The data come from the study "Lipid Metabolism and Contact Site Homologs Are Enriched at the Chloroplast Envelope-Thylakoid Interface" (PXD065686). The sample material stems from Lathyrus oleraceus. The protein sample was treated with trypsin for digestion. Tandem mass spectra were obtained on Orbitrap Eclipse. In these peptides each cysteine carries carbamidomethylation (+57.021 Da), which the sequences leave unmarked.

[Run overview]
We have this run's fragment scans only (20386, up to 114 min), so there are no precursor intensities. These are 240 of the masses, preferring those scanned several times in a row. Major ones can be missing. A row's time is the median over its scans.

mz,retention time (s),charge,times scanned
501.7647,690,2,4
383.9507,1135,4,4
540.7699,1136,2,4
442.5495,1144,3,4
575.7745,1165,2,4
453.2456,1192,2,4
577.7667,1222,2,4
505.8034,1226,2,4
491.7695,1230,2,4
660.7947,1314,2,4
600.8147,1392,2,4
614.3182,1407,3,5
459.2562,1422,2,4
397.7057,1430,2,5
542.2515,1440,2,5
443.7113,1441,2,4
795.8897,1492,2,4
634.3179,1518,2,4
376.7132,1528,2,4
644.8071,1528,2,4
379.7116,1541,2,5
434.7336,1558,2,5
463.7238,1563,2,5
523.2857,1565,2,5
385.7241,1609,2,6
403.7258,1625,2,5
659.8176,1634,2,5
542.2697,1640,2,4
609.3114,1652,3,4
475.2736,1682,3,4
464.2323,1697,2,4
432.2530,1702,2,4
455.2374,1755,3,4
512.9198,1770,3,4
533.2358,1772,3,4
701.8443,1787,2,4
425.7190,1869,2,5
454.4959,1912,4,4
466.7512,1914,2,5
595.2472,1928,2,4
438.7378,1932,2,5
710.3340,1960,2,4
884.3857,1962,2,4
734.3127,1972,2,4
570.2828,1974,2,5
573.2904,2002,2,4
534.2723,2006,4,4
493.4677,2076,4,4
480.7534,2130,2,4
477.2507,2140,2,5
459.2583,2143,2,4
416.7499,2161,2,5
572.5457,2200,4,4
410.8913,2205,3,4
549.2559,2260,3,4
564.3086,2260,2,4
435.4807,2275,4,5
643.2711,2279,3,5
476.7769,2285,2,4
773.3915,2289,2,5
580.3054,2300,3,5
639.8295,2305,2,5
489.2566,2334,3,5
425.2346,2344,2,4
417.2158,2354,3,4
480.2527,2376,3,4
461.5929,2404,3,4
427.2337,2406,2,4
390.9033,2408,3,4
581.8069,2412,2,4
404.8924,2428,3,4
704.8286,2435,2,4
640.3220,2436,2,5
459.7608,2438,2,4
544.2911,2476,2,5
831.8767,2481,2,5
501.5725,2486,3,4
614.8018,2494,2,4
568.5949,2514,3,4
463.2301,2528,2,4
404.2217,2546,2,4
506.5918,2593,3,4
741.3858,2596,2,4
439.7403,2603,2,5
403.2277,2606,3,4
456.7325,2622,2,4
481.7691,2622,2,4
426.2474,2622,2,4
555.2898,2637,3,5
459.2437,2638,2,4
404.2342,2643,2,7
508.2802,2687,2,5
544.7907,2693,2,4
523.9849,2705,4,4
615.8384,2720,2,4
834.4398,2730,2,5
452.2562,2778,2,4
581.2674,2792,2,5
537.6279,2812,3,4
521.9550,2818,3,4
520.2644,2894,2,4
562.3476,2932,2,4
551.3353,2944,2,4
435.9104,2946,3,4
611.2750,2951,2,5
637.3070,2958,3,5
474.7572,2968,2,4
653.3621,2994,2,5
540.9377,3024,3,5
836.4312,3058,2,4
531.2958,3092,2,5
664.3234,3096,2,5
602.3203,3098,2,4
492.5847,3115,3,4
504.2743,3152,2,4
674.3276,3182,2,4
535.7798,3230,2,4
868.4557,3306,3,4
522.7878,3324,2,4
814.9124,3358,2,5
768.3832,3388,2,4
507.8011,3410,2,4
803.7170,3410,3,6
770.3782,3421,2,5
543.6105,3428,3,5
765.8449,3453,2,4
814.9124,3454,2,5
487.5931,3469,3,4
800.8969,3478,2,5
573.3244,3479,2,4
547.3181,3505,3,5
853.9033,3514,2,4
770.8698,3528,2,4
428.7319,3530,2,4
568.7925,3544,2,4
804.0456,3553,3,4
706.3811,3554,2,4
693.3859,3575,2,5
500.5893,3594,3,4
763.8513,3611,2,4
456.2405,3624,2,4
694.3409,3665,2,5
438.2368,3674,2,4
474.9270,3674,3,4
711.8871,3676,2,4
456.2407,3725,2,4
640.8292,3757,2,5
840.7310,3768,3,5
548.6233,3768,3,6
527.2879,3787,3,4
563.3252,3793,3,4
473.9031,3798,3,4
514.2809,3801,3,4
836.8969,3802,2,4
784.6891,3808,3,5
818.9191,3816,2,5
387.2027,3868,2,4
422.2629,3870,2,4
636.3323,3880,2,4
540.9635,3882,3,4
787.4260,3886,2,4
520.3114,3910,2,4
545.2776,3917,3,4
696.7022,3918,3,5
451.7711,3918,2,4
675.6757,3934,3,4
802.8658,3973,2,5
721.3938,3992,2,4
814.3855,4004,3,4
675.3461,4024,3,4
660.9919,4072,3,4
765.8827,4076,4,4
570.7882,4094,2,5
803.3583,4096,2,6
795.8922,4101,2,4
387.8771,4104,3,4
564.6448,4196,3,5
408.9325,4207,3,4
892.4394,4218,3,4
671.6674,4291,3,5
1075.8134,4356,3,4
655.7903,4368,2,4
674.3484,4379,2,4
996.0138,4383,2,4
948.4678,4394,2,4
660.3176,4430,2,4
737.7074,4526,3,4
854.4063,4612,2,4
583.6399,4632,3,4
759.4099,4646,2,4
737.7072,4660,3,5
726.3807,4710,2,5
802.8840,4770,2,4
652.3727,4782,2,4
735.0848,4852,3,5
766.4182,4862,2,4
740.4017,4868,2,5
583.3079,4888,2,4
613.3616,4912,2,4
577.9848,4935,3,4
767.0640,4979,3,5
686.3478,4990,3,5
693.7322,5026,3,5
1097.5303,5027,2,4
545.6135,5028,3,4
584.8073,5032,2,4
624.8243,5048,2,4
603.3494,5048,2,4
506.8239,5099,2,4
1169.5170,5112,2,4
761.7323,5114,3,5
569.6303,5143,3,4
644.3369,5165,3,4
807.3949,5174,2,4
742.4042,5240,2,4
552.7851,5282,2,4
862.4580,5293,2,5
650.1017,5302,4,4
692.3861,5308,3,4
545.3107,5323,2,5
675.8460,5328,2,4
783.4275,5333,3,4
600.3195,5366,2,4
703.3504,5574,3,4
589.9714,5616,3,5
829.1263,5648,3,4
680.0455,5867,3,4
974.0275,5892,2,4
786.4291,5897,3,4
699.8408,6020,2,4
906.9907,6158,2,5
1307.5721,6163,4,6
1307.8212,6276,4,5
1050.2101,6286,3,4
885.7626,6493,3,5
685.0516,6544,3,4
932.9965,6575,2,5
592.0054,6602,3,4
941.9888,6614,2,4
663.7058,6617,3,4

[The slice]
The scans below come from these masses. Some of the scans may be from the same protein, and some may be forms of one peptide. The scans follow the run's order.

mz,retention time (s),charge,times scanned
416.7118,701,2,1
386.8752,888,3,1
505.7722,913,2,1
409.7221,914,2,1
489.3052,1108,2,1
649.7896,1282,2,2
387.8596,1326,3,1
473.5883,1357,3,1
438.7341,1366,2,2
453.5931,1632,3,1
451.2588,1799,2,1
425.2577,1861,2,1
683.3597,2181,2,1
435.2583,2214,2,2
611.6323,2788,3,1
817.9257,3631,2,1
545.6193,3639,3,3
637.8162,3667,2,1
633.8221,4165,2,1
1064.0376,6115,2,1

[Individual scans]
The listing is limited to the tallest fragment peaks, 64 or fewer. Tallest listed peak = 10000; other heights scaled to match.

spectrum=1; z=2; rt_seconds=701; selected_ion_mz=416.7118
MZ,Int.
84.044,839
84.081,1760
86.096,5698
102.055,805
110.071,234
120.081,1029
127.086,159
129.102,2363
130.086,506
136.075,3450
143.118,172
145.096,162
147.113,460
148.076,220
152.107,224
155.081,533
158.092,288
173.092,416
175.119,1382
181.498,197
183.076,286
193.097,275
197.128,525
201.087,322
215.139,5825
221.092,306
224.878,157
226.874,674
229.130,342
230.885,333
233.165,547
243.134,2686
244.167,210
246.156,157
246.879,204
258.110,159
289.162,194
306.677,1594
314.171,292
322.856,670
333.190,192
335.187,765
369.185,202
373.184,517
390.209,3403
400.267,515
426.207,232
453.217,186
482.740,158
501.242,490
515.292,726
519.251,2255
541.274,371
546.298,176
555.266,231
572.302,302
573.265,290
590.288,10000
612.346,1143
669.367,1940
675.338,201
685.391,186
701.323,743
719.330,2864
What it could be:
#1 LEAEGSAR - 99%
Source protein: SLH domain-containing protein (KIW84_022914, A0A9D4YFH8)
Peak identities: y1+ (175.119) | y2+ (246.156) | y3+ (333.190) | y4+ (390.209) | y5+ (519.251) | y6+ (590.288) | y7+ (719.330) | b2+ (243.134) | b3+ (314.171) | y1-NH3+ (158.092) | y2-NH3+ (229.130) | y4-NH3+ (373.184) | y5-H2O+ (501.242) | y6-NH3+ (573.265) | y7-H2O+ (701.323) | a2+ (215.139) | internal EA-CO (173.092) | internal EA-H2O (183.076) | internal EA (201.087) | internal AEG (258.110) | imm. E-H2O (84.044) | imm. L/I (86.096) | imm. E (102.055)

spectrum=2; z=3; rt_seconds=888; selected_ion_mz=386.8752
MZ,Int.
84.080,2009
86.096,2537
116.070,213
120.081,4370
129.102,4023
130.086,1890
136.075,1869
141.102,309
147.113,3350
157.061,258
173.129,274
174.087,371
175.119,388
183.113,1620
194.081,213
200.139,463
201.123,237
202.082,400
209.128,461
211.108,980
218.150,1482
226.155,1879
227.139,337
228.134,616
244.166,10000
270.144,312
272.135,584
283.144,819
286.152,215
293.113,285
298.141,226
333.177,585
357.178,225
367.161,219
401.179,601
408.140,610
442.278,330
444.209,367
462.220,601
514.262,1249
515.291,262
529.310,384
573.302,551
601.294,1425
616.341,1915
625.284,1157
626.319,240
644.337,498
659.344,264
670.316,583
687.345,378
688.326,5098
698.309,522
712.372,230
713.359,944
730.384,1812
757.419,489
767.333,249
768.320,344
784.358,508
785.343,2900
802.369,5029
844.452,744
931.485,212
What it could be:
#1 LNSSLERDPK - 99%
Source protein: SLH domain-containing protein (KIW84_022914, A0A9D4YFH8)
Peak identities: y1+ (147.113) | y2+ (244.166) | y6+ (757.419) | y7+ (844.452) | y8+ (931.485) | b2+ (228.134) | y1-H2O+ (129.102) | y1-NH3+ (130.086) | y2-H2O+ (226.155) | y2-NH3+ (227.139) | y9-H2O++ (514.262) | b2-NH3+ (211.108) | b3-NH3+ (298.141) | b6-H2O+ (626.319) | a2+ (200.139) | internal ERD (401.179) | imm. K-NH3 (84.080) | imm. L/I (86.096)

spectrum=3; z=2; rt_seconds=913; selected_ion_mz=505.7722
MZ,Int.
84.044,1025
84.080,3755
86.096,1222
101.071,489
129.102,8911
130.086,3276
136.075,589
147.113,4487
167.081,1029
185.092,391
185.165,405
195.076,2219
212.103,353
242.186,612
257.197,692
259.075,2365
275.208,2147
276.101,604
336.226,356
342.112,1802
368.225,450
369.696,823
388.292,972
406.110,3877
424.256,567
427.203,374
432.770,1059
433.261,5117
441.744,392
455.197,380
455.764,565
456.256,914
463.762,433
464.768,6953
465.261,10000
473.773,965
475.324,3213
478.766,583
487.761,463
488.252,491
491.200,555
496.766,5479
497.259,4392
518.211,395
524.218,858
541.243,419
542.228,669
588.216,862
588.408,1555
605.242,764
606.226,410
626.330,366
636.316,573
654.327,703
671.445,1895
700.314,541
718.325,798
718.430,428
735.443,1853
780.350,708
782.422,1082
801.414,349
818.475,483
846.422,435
What it could be:
#1 QM(ox)M(ox)LSLKK - 99%
Source protein: SLH domain-containing protein (KIW84_022914, A0A9D4YFH8)
Peak identities: y1+ (147.113) | y2+ (275.208) | y3+ (388.292) | y4+ (475.324) | y5+ (588.408) | y6+ (735.443) | y6++ (368.225) | y7++ (441.744) | b2+ (276.101) | y1-H2O+ (129.102) | y1-NH3+ (130.086) | y2-H2O+ (257.197) | y6-CH4SO+ (671.445) | y6-CH4SO++ (336.226) | y7-CH4SO+ (818.475) | b2-CH4SO+ (212.103) | b2-NH3+ (259.075) | b3-NH3+ (406.110) | b4-H2O+ (518.211) | b5-H2O+ (605.242) | b5-NH3+ (606.226) | b6-H2O+ (718.325) | b7-H2O+ (846.422) | a1+ (101.071) | parent-CH4SO++ (473.773) | parent-H2O++ (496.766) | parent-NH3++ (497.259) | imm. Q-NH3 (84.044) | imm. K-NH3 (84.080) | imm. L/I (86.096)

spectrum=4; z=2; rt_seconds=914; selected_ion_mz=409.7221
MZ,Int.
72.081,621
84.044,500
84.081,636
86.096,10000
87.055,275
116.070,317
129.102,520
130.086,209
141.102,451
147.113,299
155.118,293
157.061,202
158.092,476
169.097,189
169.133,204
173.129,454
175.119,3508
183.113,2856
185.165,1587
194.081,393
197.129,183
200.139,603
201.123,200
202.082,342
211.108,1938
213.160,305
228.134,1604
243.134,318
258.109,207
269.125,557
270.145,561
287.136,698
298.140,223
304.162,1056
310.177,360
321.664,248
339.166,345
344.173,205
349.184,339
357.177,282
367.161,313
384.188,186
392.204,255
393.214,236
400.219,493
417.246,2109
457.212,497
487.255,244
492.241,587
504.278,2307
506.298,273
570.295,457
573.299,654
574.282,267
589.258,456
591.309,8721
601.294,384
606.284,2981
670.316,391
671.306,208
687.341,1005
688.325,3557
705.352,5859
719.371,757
Against scan 2, the neutral mass is about 340.17 Da lighter. Shared peaks include scan 2's b2+. Shifted by that mass: that scan's y6+ to 417.246 (y3+ here), y7+ to 504.278 (y4+ here), y8+ to 591.309 (y5+ here).
What it could be:
#1 LNSSLER - 99%
Source protein: SLH domain-containing protein (KIW84_022914, A0A9D4YFH8)
Peak identities: y1+ (175.119) | y2+ (304.162) | y3+ (417.246) | y4+ (504.278) | y5+ (591.309) | y6+ (705.352) | b2+ (228.134) | y1-NH3+ (158.092) | y2-NH3+ (287.136) | y3-NH3+ (400.219) | y4-NH3+ (487.255) | y5-H2O+ (573.299) | y5-NH3+ (574.282) | y6-H2O+ (687.341) | y6-NH3+ (688.325) | y6-H2O++ (344.173) | b2-NH3+ (211.108) | b3-NH3+ (298.140) | b4-H2O+ (384.188) | a2+ (200.139) | internal SL-CO (173.129) | internal SL-H2O (183.113) | internal SL (201.123) | internal NS (202.082) | internal LE (243.134) | imm. E-H2O (84.044) | imm. L/I (86.096) | imm. N (87.055)

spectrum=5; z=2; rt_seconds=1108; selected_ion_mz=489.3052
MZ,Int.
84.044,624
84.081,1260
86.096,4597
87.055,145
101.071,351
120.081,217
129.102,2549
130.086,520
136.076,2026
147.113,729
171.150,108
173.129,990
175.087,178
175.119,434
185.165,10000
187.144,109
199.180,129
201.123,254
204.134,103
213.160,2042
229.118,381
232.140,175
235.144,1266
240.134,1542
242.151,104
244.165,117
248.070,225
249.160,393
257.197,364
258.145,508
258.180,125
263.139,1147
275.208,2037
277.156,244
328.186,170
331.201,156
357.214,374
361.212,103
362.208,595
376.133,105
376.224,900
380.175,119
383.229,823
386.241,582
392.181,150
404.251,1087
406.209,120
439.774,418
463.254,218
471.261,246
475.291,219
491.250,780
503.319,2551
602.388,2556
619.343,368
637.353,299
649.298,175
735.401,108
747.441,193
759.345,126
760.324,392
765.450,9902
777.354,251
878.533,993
What it could be:
#1 VIYVVEKK - 99%
Source protein: SLH domain-containing protein (KIW84_022914, A0A9D4YFH8)
Peak identities: y1+ (147.113) | y2+ (275.208) | y3+ (404.251) | y4+ (503.319) | y5+ (602.388) | y6+ (765.450) | y6++ (383.229) | y7+ (878.533) | y7++ (439.774) | b2+ (213.160) | b3+ (376.224) | b4+ (475.291) | y1-H2O+ (129.102) | y1-NH3+ (130.086) | y2-H2O+ (257.197) | y2-NH3+ (258.180) | y3-H2O+ (386.241) | y6-H2O+ (747.441) | a2+ (185.165) | internal VE-CO (201.123) | internal VE (229.118) | internal YV-CO (235.144) | internal EK-H2O (240.134) | internal IY-CO (249.160) | internal EK (258.145) | internal YV (263.139) | internal IY (277.156) | internal VVE (328.186) | internal VEK (357.214) | internal YVV (362.208) | internal YVVE (491.250) | imm. E-H2O (84.044) | imm. K-NH3 (84.081) | imm. L/I (86.096) | imm. Y (136.076)

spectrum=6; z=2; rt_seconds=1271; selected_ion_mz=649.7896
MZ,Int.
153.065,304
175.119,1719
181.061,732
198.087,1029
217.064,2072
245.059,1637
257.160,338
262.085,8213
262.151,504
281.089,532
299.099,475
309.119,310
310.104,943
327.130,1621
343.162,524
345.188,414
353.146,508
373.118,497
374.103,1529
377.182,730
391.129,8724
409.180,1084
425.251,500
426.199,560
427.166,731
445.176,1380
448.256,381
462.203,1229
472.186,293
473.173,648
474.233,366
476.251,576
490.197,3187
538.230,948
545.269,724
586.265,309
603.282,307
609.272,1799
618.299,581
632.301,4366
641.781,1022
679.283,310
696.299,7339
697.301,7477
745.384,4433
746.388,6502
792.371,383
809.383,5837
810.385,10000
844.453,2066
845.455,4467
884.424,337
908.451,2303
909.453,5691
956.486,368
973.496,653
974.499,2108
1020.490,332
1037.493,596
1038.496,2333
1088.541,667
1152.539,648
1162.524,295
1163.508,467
What it could be:
#1 M(ox)NEVISAEM(ox)SR - 99%
Source protein: SLH domain-containing protein (KIW84_022914, A0A9D4YFH8)
Peak identities: y1+ (175.119) | y2+ (262.151) | y4+ (538.230) | y5+ (609.272) | y6+ (696.299) | y7+ (809.383) | y8+ (908.451) | y9+ (1037.493) | b2+ (262.085) | b3+ (391.129) | b4+ (490.197) | b5+ (603.282) | y3-CH4SO+ (345.188) | y4-CH4SO+ (474.233) | y5-CH4SO+ (545.269) | y6-CH4SO+ (632.301) | y7-CH4SO+ (745.384) | y8-CH4SO+ (844.453) | y9-CH4SO+ (973.496) | b2-CH4SO+ (198.087) | b2-NH3+ (245.059) | b3-CH4SO+ (327.130) | b3-H2O+ (373.118) | b3-NH3+ (374.103) | b4-CH4SO+ (426.199) | b4-H2O+ (472.186) | b4-NH3+ (473.173) | a4+ (462.203) | internal NEV (343.162)

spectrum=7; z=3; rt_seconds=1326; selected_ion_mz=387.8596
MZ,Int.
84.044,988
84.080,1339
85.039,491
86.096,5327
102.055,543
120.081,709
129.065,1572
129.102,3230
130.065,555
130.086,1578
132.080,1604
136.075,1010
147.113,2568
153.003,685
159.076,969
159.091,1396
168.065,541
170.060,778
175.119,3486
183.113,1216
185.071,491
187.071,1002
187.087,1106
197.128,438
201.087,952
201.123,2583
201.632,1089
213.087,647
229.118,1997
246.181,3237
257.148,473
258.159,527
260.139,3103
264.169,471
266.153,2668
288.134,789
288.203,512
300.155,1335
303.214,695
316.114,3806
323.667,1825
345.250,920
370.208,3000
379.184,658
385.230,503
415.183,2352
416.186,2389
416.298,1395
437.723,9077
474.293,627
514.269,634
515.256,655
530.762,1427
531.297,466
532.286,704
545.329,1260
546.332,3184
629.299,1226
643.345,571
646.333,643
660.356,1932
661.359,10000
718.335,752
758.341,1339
What it could be:
#1 TWVEDEARR - 99%
Source protein: SLH domain-containing protein (KIW84_022914, A0A9D4YFH8)
Peak identities: y1+ (175.119) | y3++ (201.632) | y4+ (531.297) | y4++ (266.153) | y5++ (323.667) | y7++ (437.723) | y8++ (530.762) | b2+ (288.134) | y3-NH3+ (385.230) | y4-NH3+ (514.269) | y4-H2O++ (257.148) | y5-NH3+ (629.299) | y6-NH3+ (758.341) | y6-H2O++ (379.184) | a2+ (260.139) | internal DEA (316.114) | imm. E-H2O (84.044) | imm. E (102.055) | imm. W (159.091)
Probable second peptide in the scan: IDAEVVK, 2+, precursor 387.22. Ions: y1+ (147.113) | b2+ (229.118) | y2+ (246.181) | b3+ (300.155) | y3+ (345.250) | y4+ (474.293) | y5+ (545.329) | y6+ (660.356)

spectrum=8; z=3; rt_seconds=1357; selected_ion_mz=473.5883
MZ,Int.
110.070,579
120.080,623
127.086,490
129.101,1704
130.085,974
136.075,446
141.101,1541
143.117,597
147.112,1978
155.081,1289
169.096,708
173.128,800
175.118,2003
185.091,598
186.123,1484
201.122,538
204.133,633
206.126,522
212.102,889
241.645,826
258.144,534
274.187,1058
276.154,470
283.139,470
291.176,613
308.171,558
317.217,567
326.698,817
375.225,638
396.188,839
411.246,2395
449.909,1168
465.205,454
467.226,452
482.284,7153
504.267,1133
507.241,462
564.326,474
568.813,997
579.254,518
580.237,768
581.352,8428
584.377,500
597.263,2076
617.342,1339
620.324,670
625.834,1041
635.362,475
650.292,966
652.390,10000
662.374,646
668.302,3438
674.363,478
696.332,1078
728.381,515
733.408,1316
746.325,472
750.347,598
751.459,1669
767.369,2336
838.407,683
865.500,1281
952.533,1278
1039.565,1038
What it could be:
#1 APGGPSSNVAVAHVR - 99%
Source protein: Fructokinase-like 1 (KIW84_076637, A0A9D5A3R4)
Peak identities: y1+ (175.118) | y2+ (274.187) | y3+ (411.246) | y3++ (206.126) | y4+ (482.284) | y4++ (241.645) | y5+ (581.352) | y5++ (291.176) | y6+ (652.390) | y6++ (326.698) | y7+ (751.459) | y8+ (865.500) | y9+ (952.533) | y10+ (1039.565) | y11++ (568.813) | y13++ (625.834) | y14++ (674.363) | y14+++ (449.909) | b2+ (169.096) | b4+ (283.139) | b6+ (467.226) | b8+ (668.302) | b9+ (767.369) | b10+ (838.407) | y5-NH3+ (564.326) | y6-NH3+ (635.362) | b8-H2O+ (650.292) | b9-NH3+ (750.347) | a2+ (141.101) | internal PG-CO (127.086) | internal PG (155.081) | internal PS (185.091) | internal PGG (212.102) | internal VAH (308.171) | internal PGGPS (396.188) | imm. H (110.070)

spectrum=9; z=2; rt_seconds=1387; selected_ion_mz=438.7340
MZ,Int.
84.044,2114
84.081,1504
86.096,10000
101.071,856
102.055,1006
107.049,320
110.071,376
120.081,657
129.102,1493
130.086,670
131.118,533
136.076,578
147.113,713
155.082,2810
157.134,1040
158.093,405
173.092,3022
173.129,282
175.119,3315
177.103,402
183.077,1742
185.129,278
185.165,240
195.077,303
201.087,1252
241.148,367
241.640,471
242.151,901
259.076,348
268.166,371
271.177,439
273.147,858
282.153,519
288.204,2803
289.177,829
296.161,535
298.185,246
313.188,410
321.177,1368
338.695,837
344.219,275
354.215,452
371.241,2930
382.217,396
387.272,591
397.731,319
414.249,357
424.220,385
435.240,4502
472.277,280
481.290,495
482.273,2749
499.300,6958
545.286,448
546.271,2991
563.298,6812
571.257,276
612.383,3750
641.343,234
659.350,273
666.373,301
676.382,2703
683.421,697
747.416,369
What it could be:
#1 EALQM(ox)LR - 99%
Source protein: SLH domain-containing protein (KIW84_022914, A0A9D4YFH8)
Peak identities: y1+ (175.119) | y2+ (288.204) | y3+ (435.240) | y4+ (563.298) | y4++ (282.153) | y5+ (676.382) | y5++ (338.695) | y6+ (747.416) | b2+ (201.087) | y1-NH3+ (158.093) | y2-NH3+ (271.177) | y3-CH4SO+ (371.241) | y4-CH4SO+ (499.300) | y4-H2O+ (545.286) | y4-NH3+ (546.271) | y5-CH4SO+ (612.383) | y5-NH3+ (659.350) | y6-CH4SO+ (683.421) | b2-H2O+ (183.077) | b3-H2O+ (296.161) | b4-H2O+ (424.220) | b5-H2O+ (571.257) | a1+ (102.055) | a2+ (173.092) | internal AL-CO (157.134) | internal AL (185.129) | internal LQ (242.151) | internal ALQ (313.188) | imm. E-H2O (84.044) | imm. L/I (86.096) | imm. Q (101.071)

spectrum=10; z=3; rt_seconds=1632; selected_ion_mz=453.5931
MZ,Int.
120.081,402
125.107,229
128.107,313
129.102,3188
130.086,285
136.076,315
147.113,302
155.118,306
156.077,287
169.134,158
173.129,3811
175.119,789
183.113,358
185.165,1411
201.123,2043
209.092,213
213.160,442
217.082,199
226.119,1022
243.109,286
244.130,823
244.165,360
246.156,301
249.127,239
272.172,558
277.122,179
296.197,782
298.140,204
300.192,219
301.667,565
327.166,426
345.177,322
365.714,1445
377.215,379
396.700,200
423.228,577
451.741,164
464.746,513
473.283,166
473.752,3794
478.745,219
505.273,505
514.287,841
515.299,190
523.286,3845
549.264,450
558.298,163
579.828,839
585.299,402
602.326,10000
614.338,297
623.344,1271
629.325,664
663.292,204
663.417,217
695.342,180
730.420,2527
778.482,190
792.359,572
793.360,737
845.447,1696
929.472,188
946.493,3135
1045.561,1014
What it could be:
#1 LSIVTDKPQTTR - 99%
Source protein: GTP-binding protein Era (KIW84_042875, A0A9D5AT57)
Peak identities: y1+ (175.119) | y3+ (377.215) | y4+ (505.273) | y5+ (602.326) | y5++ (301.667) | y6+ (730.420) | y6++ (365.714) | y7+ (845.447) | y7++ (423.228) | y8+ (946.493) | y8++ (473.752) | y9+ (1045.561) | y9++ (523.286) | y10++ (579.828) | y11++ (623.344) | b2+ (201.123) | y5-NH3+ (585.299) | y8-NH3+ (929.472) | y8-H2O++ (464.746) | y11-H2O++ (614.338) | b2-H2O+ (183.113) | b3-H2O+ (296.197) | a2+ (173.129) | internal IV-CO (185.165) | internal IV (213.160) | internal TD (217.082) | internal PQ (226.119) | internal DK (244.130) | internal SIV (300.192) | internal PQT (327.166) | internal TDK (345.177)

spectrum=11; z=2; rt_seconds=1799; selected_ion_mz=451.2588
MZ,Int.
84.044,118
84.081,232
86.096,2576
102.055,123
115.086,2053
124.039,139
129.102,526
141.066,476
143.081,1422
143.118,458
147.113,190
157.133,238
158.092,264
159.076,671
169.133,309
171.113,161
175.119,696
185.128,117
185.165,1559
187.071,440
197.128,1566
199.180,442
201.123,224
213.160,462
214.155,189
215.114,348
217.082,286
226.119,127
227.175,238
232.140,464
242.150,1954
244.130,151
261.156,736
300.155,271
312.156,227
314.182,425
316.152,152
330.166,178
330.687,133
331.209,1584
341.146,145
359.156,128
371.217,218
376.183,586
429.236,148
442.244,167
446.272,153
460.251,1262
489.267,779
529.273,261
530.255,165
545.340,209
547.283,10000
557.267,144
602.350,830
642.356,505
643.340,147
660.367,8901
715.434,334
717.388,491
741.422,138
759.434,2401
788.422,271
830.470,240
What it could be:
#1 AAVLSEVGR - 99%
Source protein: SLH domain-containing protein (KIW84_022914, A0A9D4YFH8)
Peak identities: y1+ (175.119) | y2+ (232.140) | y3+ (331.209) | y4+ (460.251) | y5+ (547.283) | y6+ (660.367) | y6++ (330.687) | y7+ (759.434) | y8+ (830.470) | b2+ (143.081) | b3+ (242.150) | y1-NH3+ (158.092) | y2-NH3+ (215.114) | y3-NH3+ (314.182) | y4-H2O+ (442.244) | y5-H2O+ (529.273) | y5-NH3+ (530.255) | y6-H2O+ (642.356) | y6-NH3+ (643.340) | y7-H2O+ (741.422) | y7-H2O++ (371.217) | a2+ (115.086) | a3+ (214.155) | internal AV-CO (143.118) | internal AV (171.113) | internal VL-CO (185.165) | internal LS (201.123) | internal VL (213.160) | internal SE (217.082) | internal LSE-H2O (312.156) | internal SEV (316.152) | internal LSE (330.166) | internal VLSE (429.236) | imm. E-H2O (84.044) | imm. L/I (86.096) | imm. E (102.055)
Probable second peptide in the scan: GEILIDNK, 2+, precursor 451.25. Ions: y1+ (147.113) | b2+ (187.071) | y2+ (261.156) | b3+ (300.155) | y3+ (376.183) | y4+ (489.267) | y5+ (602.350) | y6+ (715.434)

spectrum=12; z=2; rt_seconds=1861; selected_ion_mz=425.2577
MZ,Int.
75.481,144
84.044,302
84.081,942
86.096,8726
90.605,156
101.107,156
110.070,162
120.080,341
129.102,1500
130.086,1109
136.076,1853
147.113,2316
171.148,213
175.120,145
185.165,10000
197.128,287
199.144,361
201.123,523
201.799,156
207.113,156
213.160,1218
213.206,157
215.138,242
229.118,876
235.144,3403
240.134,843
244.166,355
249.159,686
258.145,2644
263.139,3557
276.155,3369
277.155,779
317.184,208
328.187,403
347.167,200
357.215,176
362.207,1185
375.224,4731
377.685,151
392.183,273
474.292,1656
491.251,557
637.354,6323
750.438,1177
Relative to scan 5, this peptide measures about 128.10 Da lighter. The peaks in common include scan 5's b2+ and y1+. Shifted by that mass: that scan's y3+ to 276.155 (y2+ here), y4+ to 375.224 (y3+ here), y5+ to 474.292 (y4+ here), y6+ to 637.354 (y5+ here), y7+ to 750.438 (y6+ here).
What it could be:
#1 VIYVVEK - 99%
Source protein: SLH domain-containing protein (KIW84_022914, A0A9D4YFH8)
Peak identities: y1+ (147.113) | y2+ (276.155) | y3+ (375.224) | y4+ (474.292) | y5+ (637.354) | y6+ (750.438) | b2+ (213.160) | y1-H2O+ (129.102) | y1-NH3+ (130.086) | y2-H2O+ (258.145) | y3-H2O+ (357.215) | a2+ (185.165) | internal VV-CO (171.148) | internal VV (199.144) | internal VE-CO (201.123) | internal VE (229.118) | internal YV-CO (235.144) | internal IY-CO (249.159) | internal YV (263.139) | internal IY (277.155) | internal VVE (328.187) | internal YVV (362.207) | internal YVVE (491.251) | imm. E-H2O (84.044) | imm. K-NH3 (84.081) | imm. L/I (86.096) | imm. K (101.107) | imm. Y (136.076)

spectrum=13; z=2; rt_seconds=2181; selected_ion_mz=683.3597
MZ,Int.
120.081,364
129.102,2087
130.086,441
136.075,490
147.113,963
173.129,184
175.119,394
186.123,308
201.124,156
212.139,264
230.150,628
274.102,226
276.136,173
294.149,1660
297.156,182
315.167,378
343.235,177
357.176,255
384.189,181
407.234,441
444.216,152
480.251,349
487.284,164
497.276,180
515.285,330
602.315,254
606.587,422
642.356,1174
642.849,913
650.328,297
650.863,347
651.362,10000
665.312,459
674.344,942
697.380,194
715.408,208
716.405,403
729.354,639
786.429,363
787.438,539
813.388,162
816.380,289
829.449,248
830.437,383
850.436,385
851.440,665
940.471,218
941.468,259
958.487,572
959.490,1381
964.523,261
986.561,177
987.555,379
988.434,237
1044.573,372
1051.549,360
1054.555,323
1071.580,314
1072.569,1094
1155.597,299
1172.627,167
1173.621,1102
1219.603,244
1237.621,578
What it could be:
#1 KGESLSINEIM(ox)K at M+1 - 99%
Source protein: Gag-Pol polyprotein/retrotransposon (KIW84_056252, A0A9D4X0Q8)
Peak identities: y1+ (147.113) | y2+ (294.149) | y3+ (407.234) | y5+ (650.328) | y7+ (850.436) | b2+ (186.123) | b3+ (315.167) | b5+ (515.285) | b6+ (602.315) | b7+ (715.408) | b8+ (829.449) | b9+ (958.487) | b10+ (1071.580) | y1-H2O+ (129.102) | y1-NH3+ (130.086) | y2-CH4SO+ (230.150) | y2-H2O+ (276.136) | y3-CH4SO+ (343.235) | y9-CH4SO+ (986.561) | y11-CH4SO+ (1172.627) | y11-NH3+ (1219.603) | b3-H2O+ (297.156) | b4-H2O+ (384.189) | b5-H2O+ (497.276) | b7-H2O+ (697.380) | b9-H2O+ (940.471) | b9-NH3+ (941.468) | b10-NH3+ (1054.555) | parent-CH4SO++ (650.863) | parent-NH3++ (674.344) | internal GES (274.102) | internal INE (357.176) | parent-CH4SO++ isotope (651.362) | b7+ isotope (716.405) | y7+ isotope (851.440) | b9+ isotope (959.490) | y9-CH4SO+ isotope (987.555) | y11-CH4SO+ isotope (1173.621)

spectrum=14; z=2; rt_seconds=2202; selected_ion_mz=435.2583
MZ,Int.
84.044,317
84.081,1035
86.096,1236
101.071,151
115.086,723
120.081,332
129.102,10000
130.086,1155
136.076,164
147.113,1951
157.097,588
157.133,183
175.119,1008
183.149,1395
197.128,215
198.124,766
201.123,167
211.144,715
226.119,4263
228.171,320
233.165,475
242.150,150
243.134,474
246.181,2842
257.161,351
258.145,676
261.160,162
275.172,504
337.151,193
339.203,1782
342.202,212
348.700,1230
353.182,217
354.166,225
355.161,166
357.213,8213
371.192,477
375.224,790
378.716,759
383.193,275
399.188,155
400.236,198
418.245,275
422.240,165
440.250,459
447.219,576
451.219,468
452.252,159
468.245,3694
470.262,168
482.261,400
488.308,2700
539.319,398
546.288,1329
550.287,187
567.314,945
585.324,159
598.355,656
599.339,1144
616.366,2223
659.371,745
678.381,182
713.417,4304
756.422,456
What it could be:
#1 LPIVGDQK - 95%
Source protein: Rieske domain-containing protein (KIW84_074573, A0A9D4VT61)
Peak identities: y1+ (147.113) | y2+ (275.172) | y4+ (447.219) | y5+ (546.288) | y6+ (659.371) | y7+ (756.422) | y7++ (378.716) | b2+ (211.144) | y1-H2O+ (129.102) | y1-NH3+ (130.086) | y2-H2O+ (257.161) | y2-NH3+ (258.145) | a2+ (183.149) | imm. Q-NH3 (84.044) | imm. K-NH3 (84.081) | imm. L/I (86.096) | imm. Q (101.071)
Probable second peptide in the scan: GVPQIEVK, 2+, precursor 435.26. Ions: b2+ (157.097) | y2+ (246.181) | y3+ (375.224) | y4+ (488.308) | y5+ (616.366) | y6+ (713.417)

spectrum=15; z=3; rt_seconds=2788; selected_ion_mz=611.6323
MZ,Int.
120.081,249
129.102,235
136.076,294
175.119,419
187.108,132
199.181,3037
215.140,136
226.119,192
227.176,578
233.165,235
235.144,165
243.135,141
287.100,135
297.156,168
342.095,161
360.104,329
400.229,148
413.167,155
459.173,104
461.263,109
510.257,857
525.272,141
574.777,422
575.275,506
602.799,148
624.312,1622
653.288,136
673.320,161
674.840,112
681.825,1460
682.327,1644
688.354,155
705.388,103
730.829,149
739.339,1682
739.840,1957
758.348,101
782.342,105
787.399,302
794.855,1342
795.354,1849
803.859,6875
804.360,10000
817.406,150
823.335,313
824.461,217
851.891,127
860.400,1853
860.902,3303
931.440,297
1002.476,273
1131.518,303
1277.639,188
What it could be:
#1 IIEDDVEANELCTRR - 99%
Source protein: SLH domain-containing protein (KIW84_022914, A0A9D4YFH8)
Peak identities: y1+ (175.119) | y5+ (705.388) | y8++ (510.257) | y9++ (574.777) | y10++ (624.312) | y11++ (681.825) | y12++ (739.339) | y13++ (803.859) | y14++ (860.400) | b2+ (227.176) | y4-NH3+ (575.275) | y5-NH3+ (688.354) | y6-NH3+ (817.406) | y7-NH3+ (931.440) | y8-NH3+ (1002.476) | y9-NH3+ (1131.518) | y12-NH3++ (730.829) | y13-H2O++ (794.855) | y13-NH3++ (795.354) | y14-NH3++ (851.891) | a2+ (199.181) | internal IE-CO (215.140) | internal IE (243.135) | internal EDD-H2O (342.095) | internal EDD (360.104) | internal EDDV (459.173) | y11++ isotope (682.327) | y12++ isotope (739.840) | y13++ isotope (804.360) | y14++ isotope (860.902)

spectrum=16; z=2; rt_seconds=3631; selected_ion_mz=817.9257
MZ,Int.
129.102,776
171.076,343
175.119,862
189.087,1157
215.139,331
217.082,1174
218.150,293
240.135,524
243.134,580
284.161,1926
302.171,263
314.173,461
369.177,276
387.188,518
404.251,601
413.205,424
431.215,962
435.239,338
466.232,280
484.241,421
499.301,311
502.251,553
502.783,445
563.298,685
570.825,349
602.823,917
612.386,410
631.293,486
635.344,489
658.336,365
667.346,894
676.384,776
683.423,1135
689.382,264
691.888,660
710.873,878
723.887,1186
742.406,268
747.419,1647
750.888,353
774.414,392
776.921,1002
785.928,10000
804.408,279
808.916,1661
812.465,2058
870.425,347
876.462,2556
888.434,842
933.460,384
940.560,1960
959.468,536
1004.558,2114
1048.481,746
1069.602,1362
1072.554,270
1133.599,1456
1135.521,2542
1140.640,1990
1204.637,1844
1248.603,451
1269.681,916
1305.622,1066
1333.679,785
Compared with scan 9, this peptide measures about 758.38 Da heavier. Recurring here: that scan's y1+, y3+, y4+, y5+ and y6+. Moved by the same mass: scan 9's b2+ to 959.468 (b9+ here).
What it could be:
#1 STLEAEKEALQM(ox)LR - 99%
Source protein: SLH domain-containing protein (KIW84_022914, A0A9D4YFH8)
Peak identities: y1+ (175.119) | y3+ (435.239) | y4+ (563.298) | y5+ (676.384) | y6+ (747.419) | y7+ (876.462) | y8+ (1004.558) | y8++ (502.783) | y9+ (1133.599) | y10+ (1204.637) | y10++ (602.823) | y11+ (1333.679) | y11++ (667.346) | y12++ (723.887) | y13++ (774.414) | b2+ (189.087) | b3+ (302.171) | b4+ (431.215) | b5+ (502.251) | b6+ (631.293) | b8+ (888.434) | b9+ (959.468) | b10+ (1072.554) | y4-CH4SO+ (499.301) | y5-CH4SO+ (612.386) | y6-CH4SO+ (683.423) | y7-CH4SO+ (812.465) | y8-CH4SO+ (940.560) | y9-CH4SO+ (1069.602) | y10-CH4SO+ (1140.640) | y10-CH4SO++ (570.825) | y11-CH4SO+ (1269.681) | y11-CH4SO++ (635.344) | y11-H2O++ (658.336) | y12-CH4SO++ (691.888) | y13-CH4SO++ (742.406) | b2-H2O+ (171.076) | b3-H2O+ (284.161) | b4-H2O+ (413.205) | b5-H2O+ (484.241) | b8-H2O+ (870.425) | parent-CH4SO++ (785.928) | parent-H2O++ (808.916) | internal TL (215.139) | internal LE (243.134) | internal LEA (314.173)
Probable second peptide in the scan: SELGLSDEDDAVSVAK, 2+, precursor 817.89. Ions: b2+ (217.082) | y2+ (218.150) | b4+ (387.188) | y4+ (404.251) | y7+ (689.382) | y8+ (804.408) | y9+ (933.460) | y10+ (1048.481) | y11+ (1135.521) | y12+ (1248.603) | y13+ (1305.622)

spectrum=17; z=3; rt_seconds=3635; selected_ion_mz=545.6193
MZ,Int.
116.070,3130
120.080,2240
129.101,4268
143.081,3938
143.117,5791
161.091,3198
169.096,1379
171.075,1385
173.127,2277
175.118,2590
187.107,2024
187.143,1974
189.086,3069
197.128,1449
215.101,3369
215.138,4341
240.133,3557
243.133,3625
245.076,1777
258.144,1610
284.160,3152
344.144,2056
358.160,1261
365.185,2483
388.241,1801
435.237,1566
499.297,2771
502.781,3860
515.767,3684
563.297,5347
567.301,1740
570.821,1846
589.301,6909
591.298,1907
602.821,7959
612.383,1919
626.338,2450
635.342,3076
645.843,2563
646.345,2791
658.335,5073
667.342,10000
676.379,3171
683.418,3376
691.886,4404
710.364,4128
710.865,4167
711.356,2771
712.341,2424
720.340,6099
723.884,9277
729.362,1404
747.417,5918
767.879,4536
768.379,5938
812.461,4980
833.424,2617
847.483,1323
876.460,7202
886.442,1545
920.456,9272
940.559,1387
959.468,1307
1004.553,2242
Same neutral mass as scan 16, in a different charge state and at about the same time. Shared peaks include scan 16's y5+, y6+, y7+, y8+, y8++, y10++, y11++ and y12++.
What it could be:
#1 STLEAEKEALQM(ox)LR - 99%
Source protein: SLH domain-containing protein (KIW84_022914, A0A9D4YFH8)
Peak identities: y1+ (175.118) | y3+ (435.237) | y4+ (563.297) | y5+ (676.379) | y6+ (747.417) | y7+ (876.460) | y8+ (1004.553) | y8++ (502.781) | y9++ (567.301) | y10++ (602.821) | y11++ (667.342) | y12++ (723.884) | b2+ (189.086) | b9+ (959.468) | y4-CH4SO+ (499.297) | y5-CH4SO+ (612.383) | y6-CH4SO+ (683.418) | y7-CH4SO+ (812.461) | y8-CH4SO+ (940.559) | y10-CH4SO++ (570.821) | y11-CH4SO++ (635.342) | y11-H2O++ (658.335) | y12-CH4SO++ (691.886) | b2-H2O+ (171.075) | b3-H2O+ (284.160) | a2+ (161.091)

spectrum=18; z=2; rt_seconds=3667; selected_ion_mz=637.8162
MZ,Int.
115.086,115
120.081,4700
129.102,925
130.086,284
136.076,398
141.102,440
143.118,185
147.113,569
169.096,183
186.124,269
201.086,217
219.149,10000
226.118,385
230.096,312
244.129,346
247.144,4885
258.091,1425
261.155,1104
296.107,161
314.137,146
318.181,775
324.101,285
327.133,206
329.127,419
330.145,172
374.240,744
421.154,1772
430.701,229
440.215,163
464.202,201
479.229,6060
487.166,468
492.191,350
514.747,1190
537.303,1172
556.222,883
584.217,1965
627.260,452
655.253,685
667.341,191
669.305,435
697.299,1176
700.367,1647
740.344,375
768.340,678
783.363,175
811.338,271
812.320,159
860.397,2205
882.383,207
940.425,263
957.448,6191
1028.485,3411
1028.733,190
What it could be:
#1 FVAPCYYINK - 99%
Source protein: Rieske domain-containing protein (KIW84_074573, A0A9D4VT61)
Peak identities: y1+ (147.113) | y2+ (261.155) | y3+ (374.240) | y4+ (537.303) | y5+ (700.367) | y6+ (860.397) | y6++ (430.701) | y7+ (957.448) | y7++ (479.229) | y8+ (1028.485) | y8++ (514.747) | b2+ (247.144) | b3+ (318.181) | y1-H2O+ (129.102) | y1-NH3+ (130.086) | y2-NH3+ (244.129) | y7-NH3+ (940.425) | a2+ (219.149) | internal AP-CO (141.102) | internal AP (169.096) | internal PC-CO (230.096) | internal PC (258.091) | internal CY-CO (296.107) | internal CY (324.101) | internal YY (327.133) | internal APC (329.127) | internal PCY (421.154) | internal YYI (440.215) | internal CYY (487.166) | internal APCY (492.191) | internal PCYY (584.217) | internal PCYYI (697.299) | internal PCYYIN (811.338) | imm. F (120.081) | imm. Y (136.076)

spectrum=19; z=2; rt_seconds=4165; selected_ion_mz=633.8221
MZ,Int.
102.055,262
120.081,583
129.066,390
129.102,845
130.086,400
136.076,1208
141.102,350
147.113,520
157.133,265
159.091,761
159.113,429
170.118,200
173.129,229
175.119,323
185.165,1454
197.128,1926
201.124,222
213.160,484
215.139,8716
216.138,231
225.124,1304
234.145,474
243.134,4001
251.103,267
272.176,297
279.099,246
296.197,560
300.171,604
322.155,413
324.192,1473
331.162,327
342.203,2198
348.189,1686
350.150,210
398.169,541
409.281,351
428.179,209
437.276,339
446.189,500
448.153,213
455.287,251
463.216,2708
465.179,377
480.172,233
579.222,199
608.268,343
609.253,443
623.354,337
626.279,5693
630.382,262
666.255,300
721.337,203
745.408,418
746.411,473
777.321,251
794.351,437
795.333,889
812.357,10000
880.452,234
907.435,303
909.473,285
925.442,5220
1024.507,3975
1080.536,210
What it could be:
#1 EIVIWYDNSK - 99%
Source protein: Rieske domain-containing protein (KIW84_074573, A0A9D4VT61)
Peak identities: y1+ (147.113) | y2+ (234.145) | y3+ (348.189) | y4+ (463.216) | y5+ (626.279) | y6+ (812.357) | y7+ (925.442) | y8+ (1024.507) | b2+ (243.134) | b3+ (342.203) | b4+ (455.287) | y1-H2O+ (129.102) | y1-NH3+ (130.086) | y3-NH3+ (331.162) | y4-NH3+ (446.189) | y5-H2O+ (608.268) | y5-NH3+ (609.253) | y6-H2O+ (794.351) | y6-NH3+ (795.333) | y6-NH3++ (398.169) | y7-H2O+ (907.435) | b2-H2O+ (225.124) | b3-H2O+ (324.192) | b4-H2O+ (437.276) | b5-H2O+ (623.354) | a1+ (102.055) | a2+ (215.139) | internal IV-CO (185.165) | internal IV (213.160) | internal YD-CO (251.103) | internal IW-CO (272.176) | internal YD (279.099) | internal IW (300.171) | internal WY-CO (322.155) | internal WY (350.150) | internal WYD (465.179) | internal YDNS (480.172) | internal WYDN (579.222) | imm. Y (136.076) | imm. W (159.091)

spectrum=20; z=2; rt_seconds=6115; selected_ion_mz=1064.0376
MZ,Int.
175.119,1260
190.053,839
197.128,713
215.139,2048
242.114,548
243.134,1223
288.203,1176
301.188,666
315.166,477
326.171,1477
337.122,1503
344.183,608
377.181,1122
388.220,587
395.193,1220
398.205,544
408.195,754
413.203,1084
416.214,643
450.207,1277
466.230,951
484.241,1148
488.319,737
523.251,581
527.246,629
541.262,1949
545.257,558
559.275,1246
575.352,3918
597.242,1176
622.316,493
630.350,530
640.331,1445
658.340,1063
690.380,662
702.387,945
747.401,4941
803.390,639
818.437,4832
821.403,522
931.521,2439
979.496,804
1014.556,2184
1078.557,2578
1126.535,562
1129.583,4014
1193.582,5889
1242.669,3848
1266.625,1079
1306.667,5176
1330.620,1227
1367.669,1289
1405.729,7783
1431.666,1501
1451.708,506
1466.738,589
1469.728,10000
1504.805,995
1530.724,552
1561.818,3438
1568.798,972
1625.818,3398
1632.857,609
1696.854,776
What it could be:
#1 EITSAGVYLDM(ox)LAGDSSILR - 99%
Source protein: SLH domain-containing protein (KIW84_022914, A0A9D4YFH8)
Peak identities: y1+ (175.119) | y2+ (288.203) | y4+ (488.319) | y5+ (575.352) | y6+ (690.380) | y7+ (747.401) | y8+ (818.437) | y9+ (931.521) | y10+ (1078.557) | y11+ (1193.582) | y12+ (1306.667) | y13+ (1469.728) | y14+ (1568.798) | y15+ (1625.818) | y16+ (1696.854) | b2+ (243.134) | b3+ (344.183) | b6+ (559.275) | b7+ (658.340) | b8+ (821.403) | y10-CH4SO+ (1014.556) | y11-CH4SO+ (1129.583) | y12-CH4SO+ (1242.669) | y13-CH4SO+ (1405.729) | y13-H2O+ (1451.708) | y14-CH4SO+ (1504.805) | y15-CH4SO+ (1561.818) | y16-CH4SO+ (1632.857) | b3-H2O+ (326.171) | b4-H2O+ (413.203) | b5-H2O+ (484.241) | b6-H2O+ (541.262) | b7-H2O+ (640.331) | b8-H2O+ (803.390) | a2+ (215.139) | a7+ (630.350) | internal SAGV (315.166)

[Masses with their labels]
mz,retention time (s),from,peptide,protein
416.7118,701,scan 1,LEAEGSAR,SLH domain-containing protein (A0A9D4YFH8)
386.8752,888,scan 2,LNSSLERDPK,SLH domain-containing protein (A0A9D4YFH8)
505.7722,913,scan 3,QM(ox)M(ox)LSLKK,SLH domain-containing protein (A0A9D4YFH8)
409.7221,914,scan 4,LNSSLER,SLH domain-containing protein (A0A9D4YFH8)
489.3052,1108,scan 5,VIYVVEKK,SLH domain-containing protein (A0A9D4YFH8)
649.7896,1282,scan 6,M(ox)NEVISAEM(ox)SR,SLH domain-containing protein (A0A9D4YFH8)
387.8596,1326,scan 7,TWVEDEARR,SLH domain-containing protein (A0A9D4YFH8)
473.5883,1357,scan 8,APGGPSSNVAVAHVR,Fructokinase-like 1 (A0A9D5A3R4)
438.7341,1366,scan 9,EALQM(ox)LR,SLH domain-containing protein (A0A9D4YFH8)
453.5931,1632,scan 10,LSIVTDKPQTTR,GTP-binding protein Era (A0A9D5AT57)
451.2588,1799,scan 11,AAVLSEVGR,SLH domain-containing protein (A0A9D4YFH8)
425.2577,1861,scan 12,VIYVVEK,SLH domain-containing protein (A0A9D4YFH8)
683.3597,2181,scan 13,KGESLSINEIM(ox)K at M+1,Gag-Pol polyprotein/retrotransposon (A0A9D4X0Q8)
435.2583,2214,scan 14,LPIVGDQK,Rieske domain-containing protein (A0A9D4VT61)
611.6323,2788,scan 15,IIEDDVEANELCTRR,SLH domain-containing protein (A0A9D4YFH8)
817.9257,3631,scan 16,STLEAEKEALQM(ox)LR,SLH domain-containing protein (A0A9D4YFH8)
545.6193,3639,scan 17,STLEAEKEALQM(ox)LR,SLH domain-containing protein (A0A9D4YFH8)
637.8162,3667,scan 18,FVAPCYYINK,Rieske domain-containing protein (A0A9D4VT61)
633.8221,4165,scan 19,EIVIWYDNSK,Rieske domain-containing protein (A0A9D4VT61)
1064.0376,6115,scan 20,EITSAGVYLDM(ox)LAGDSSILR,SLH domain-containing protein (A0A9D4YFH8)

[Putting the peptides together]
- Scans 1, 2, 3, 4, 5, 6, 7, 9, 11, 12, 15, 16, 17 and 20: 13 peptides of SLH domain-containing protein (KIW84_022914, A0A9D4YFH8). These scans cover residues 161-175, 184-193, 297-316, 345-363, 435-442, 456-463, 484-506 and 511-519 of its 527 residues.
- Scans 14, 18 and 19: 3 peptides of Rieske domain-containing protein (KIW84_074573, A0A9D4VT61). These scans cover residues 116-125, 301-310 and 317-324 of its 538 residues.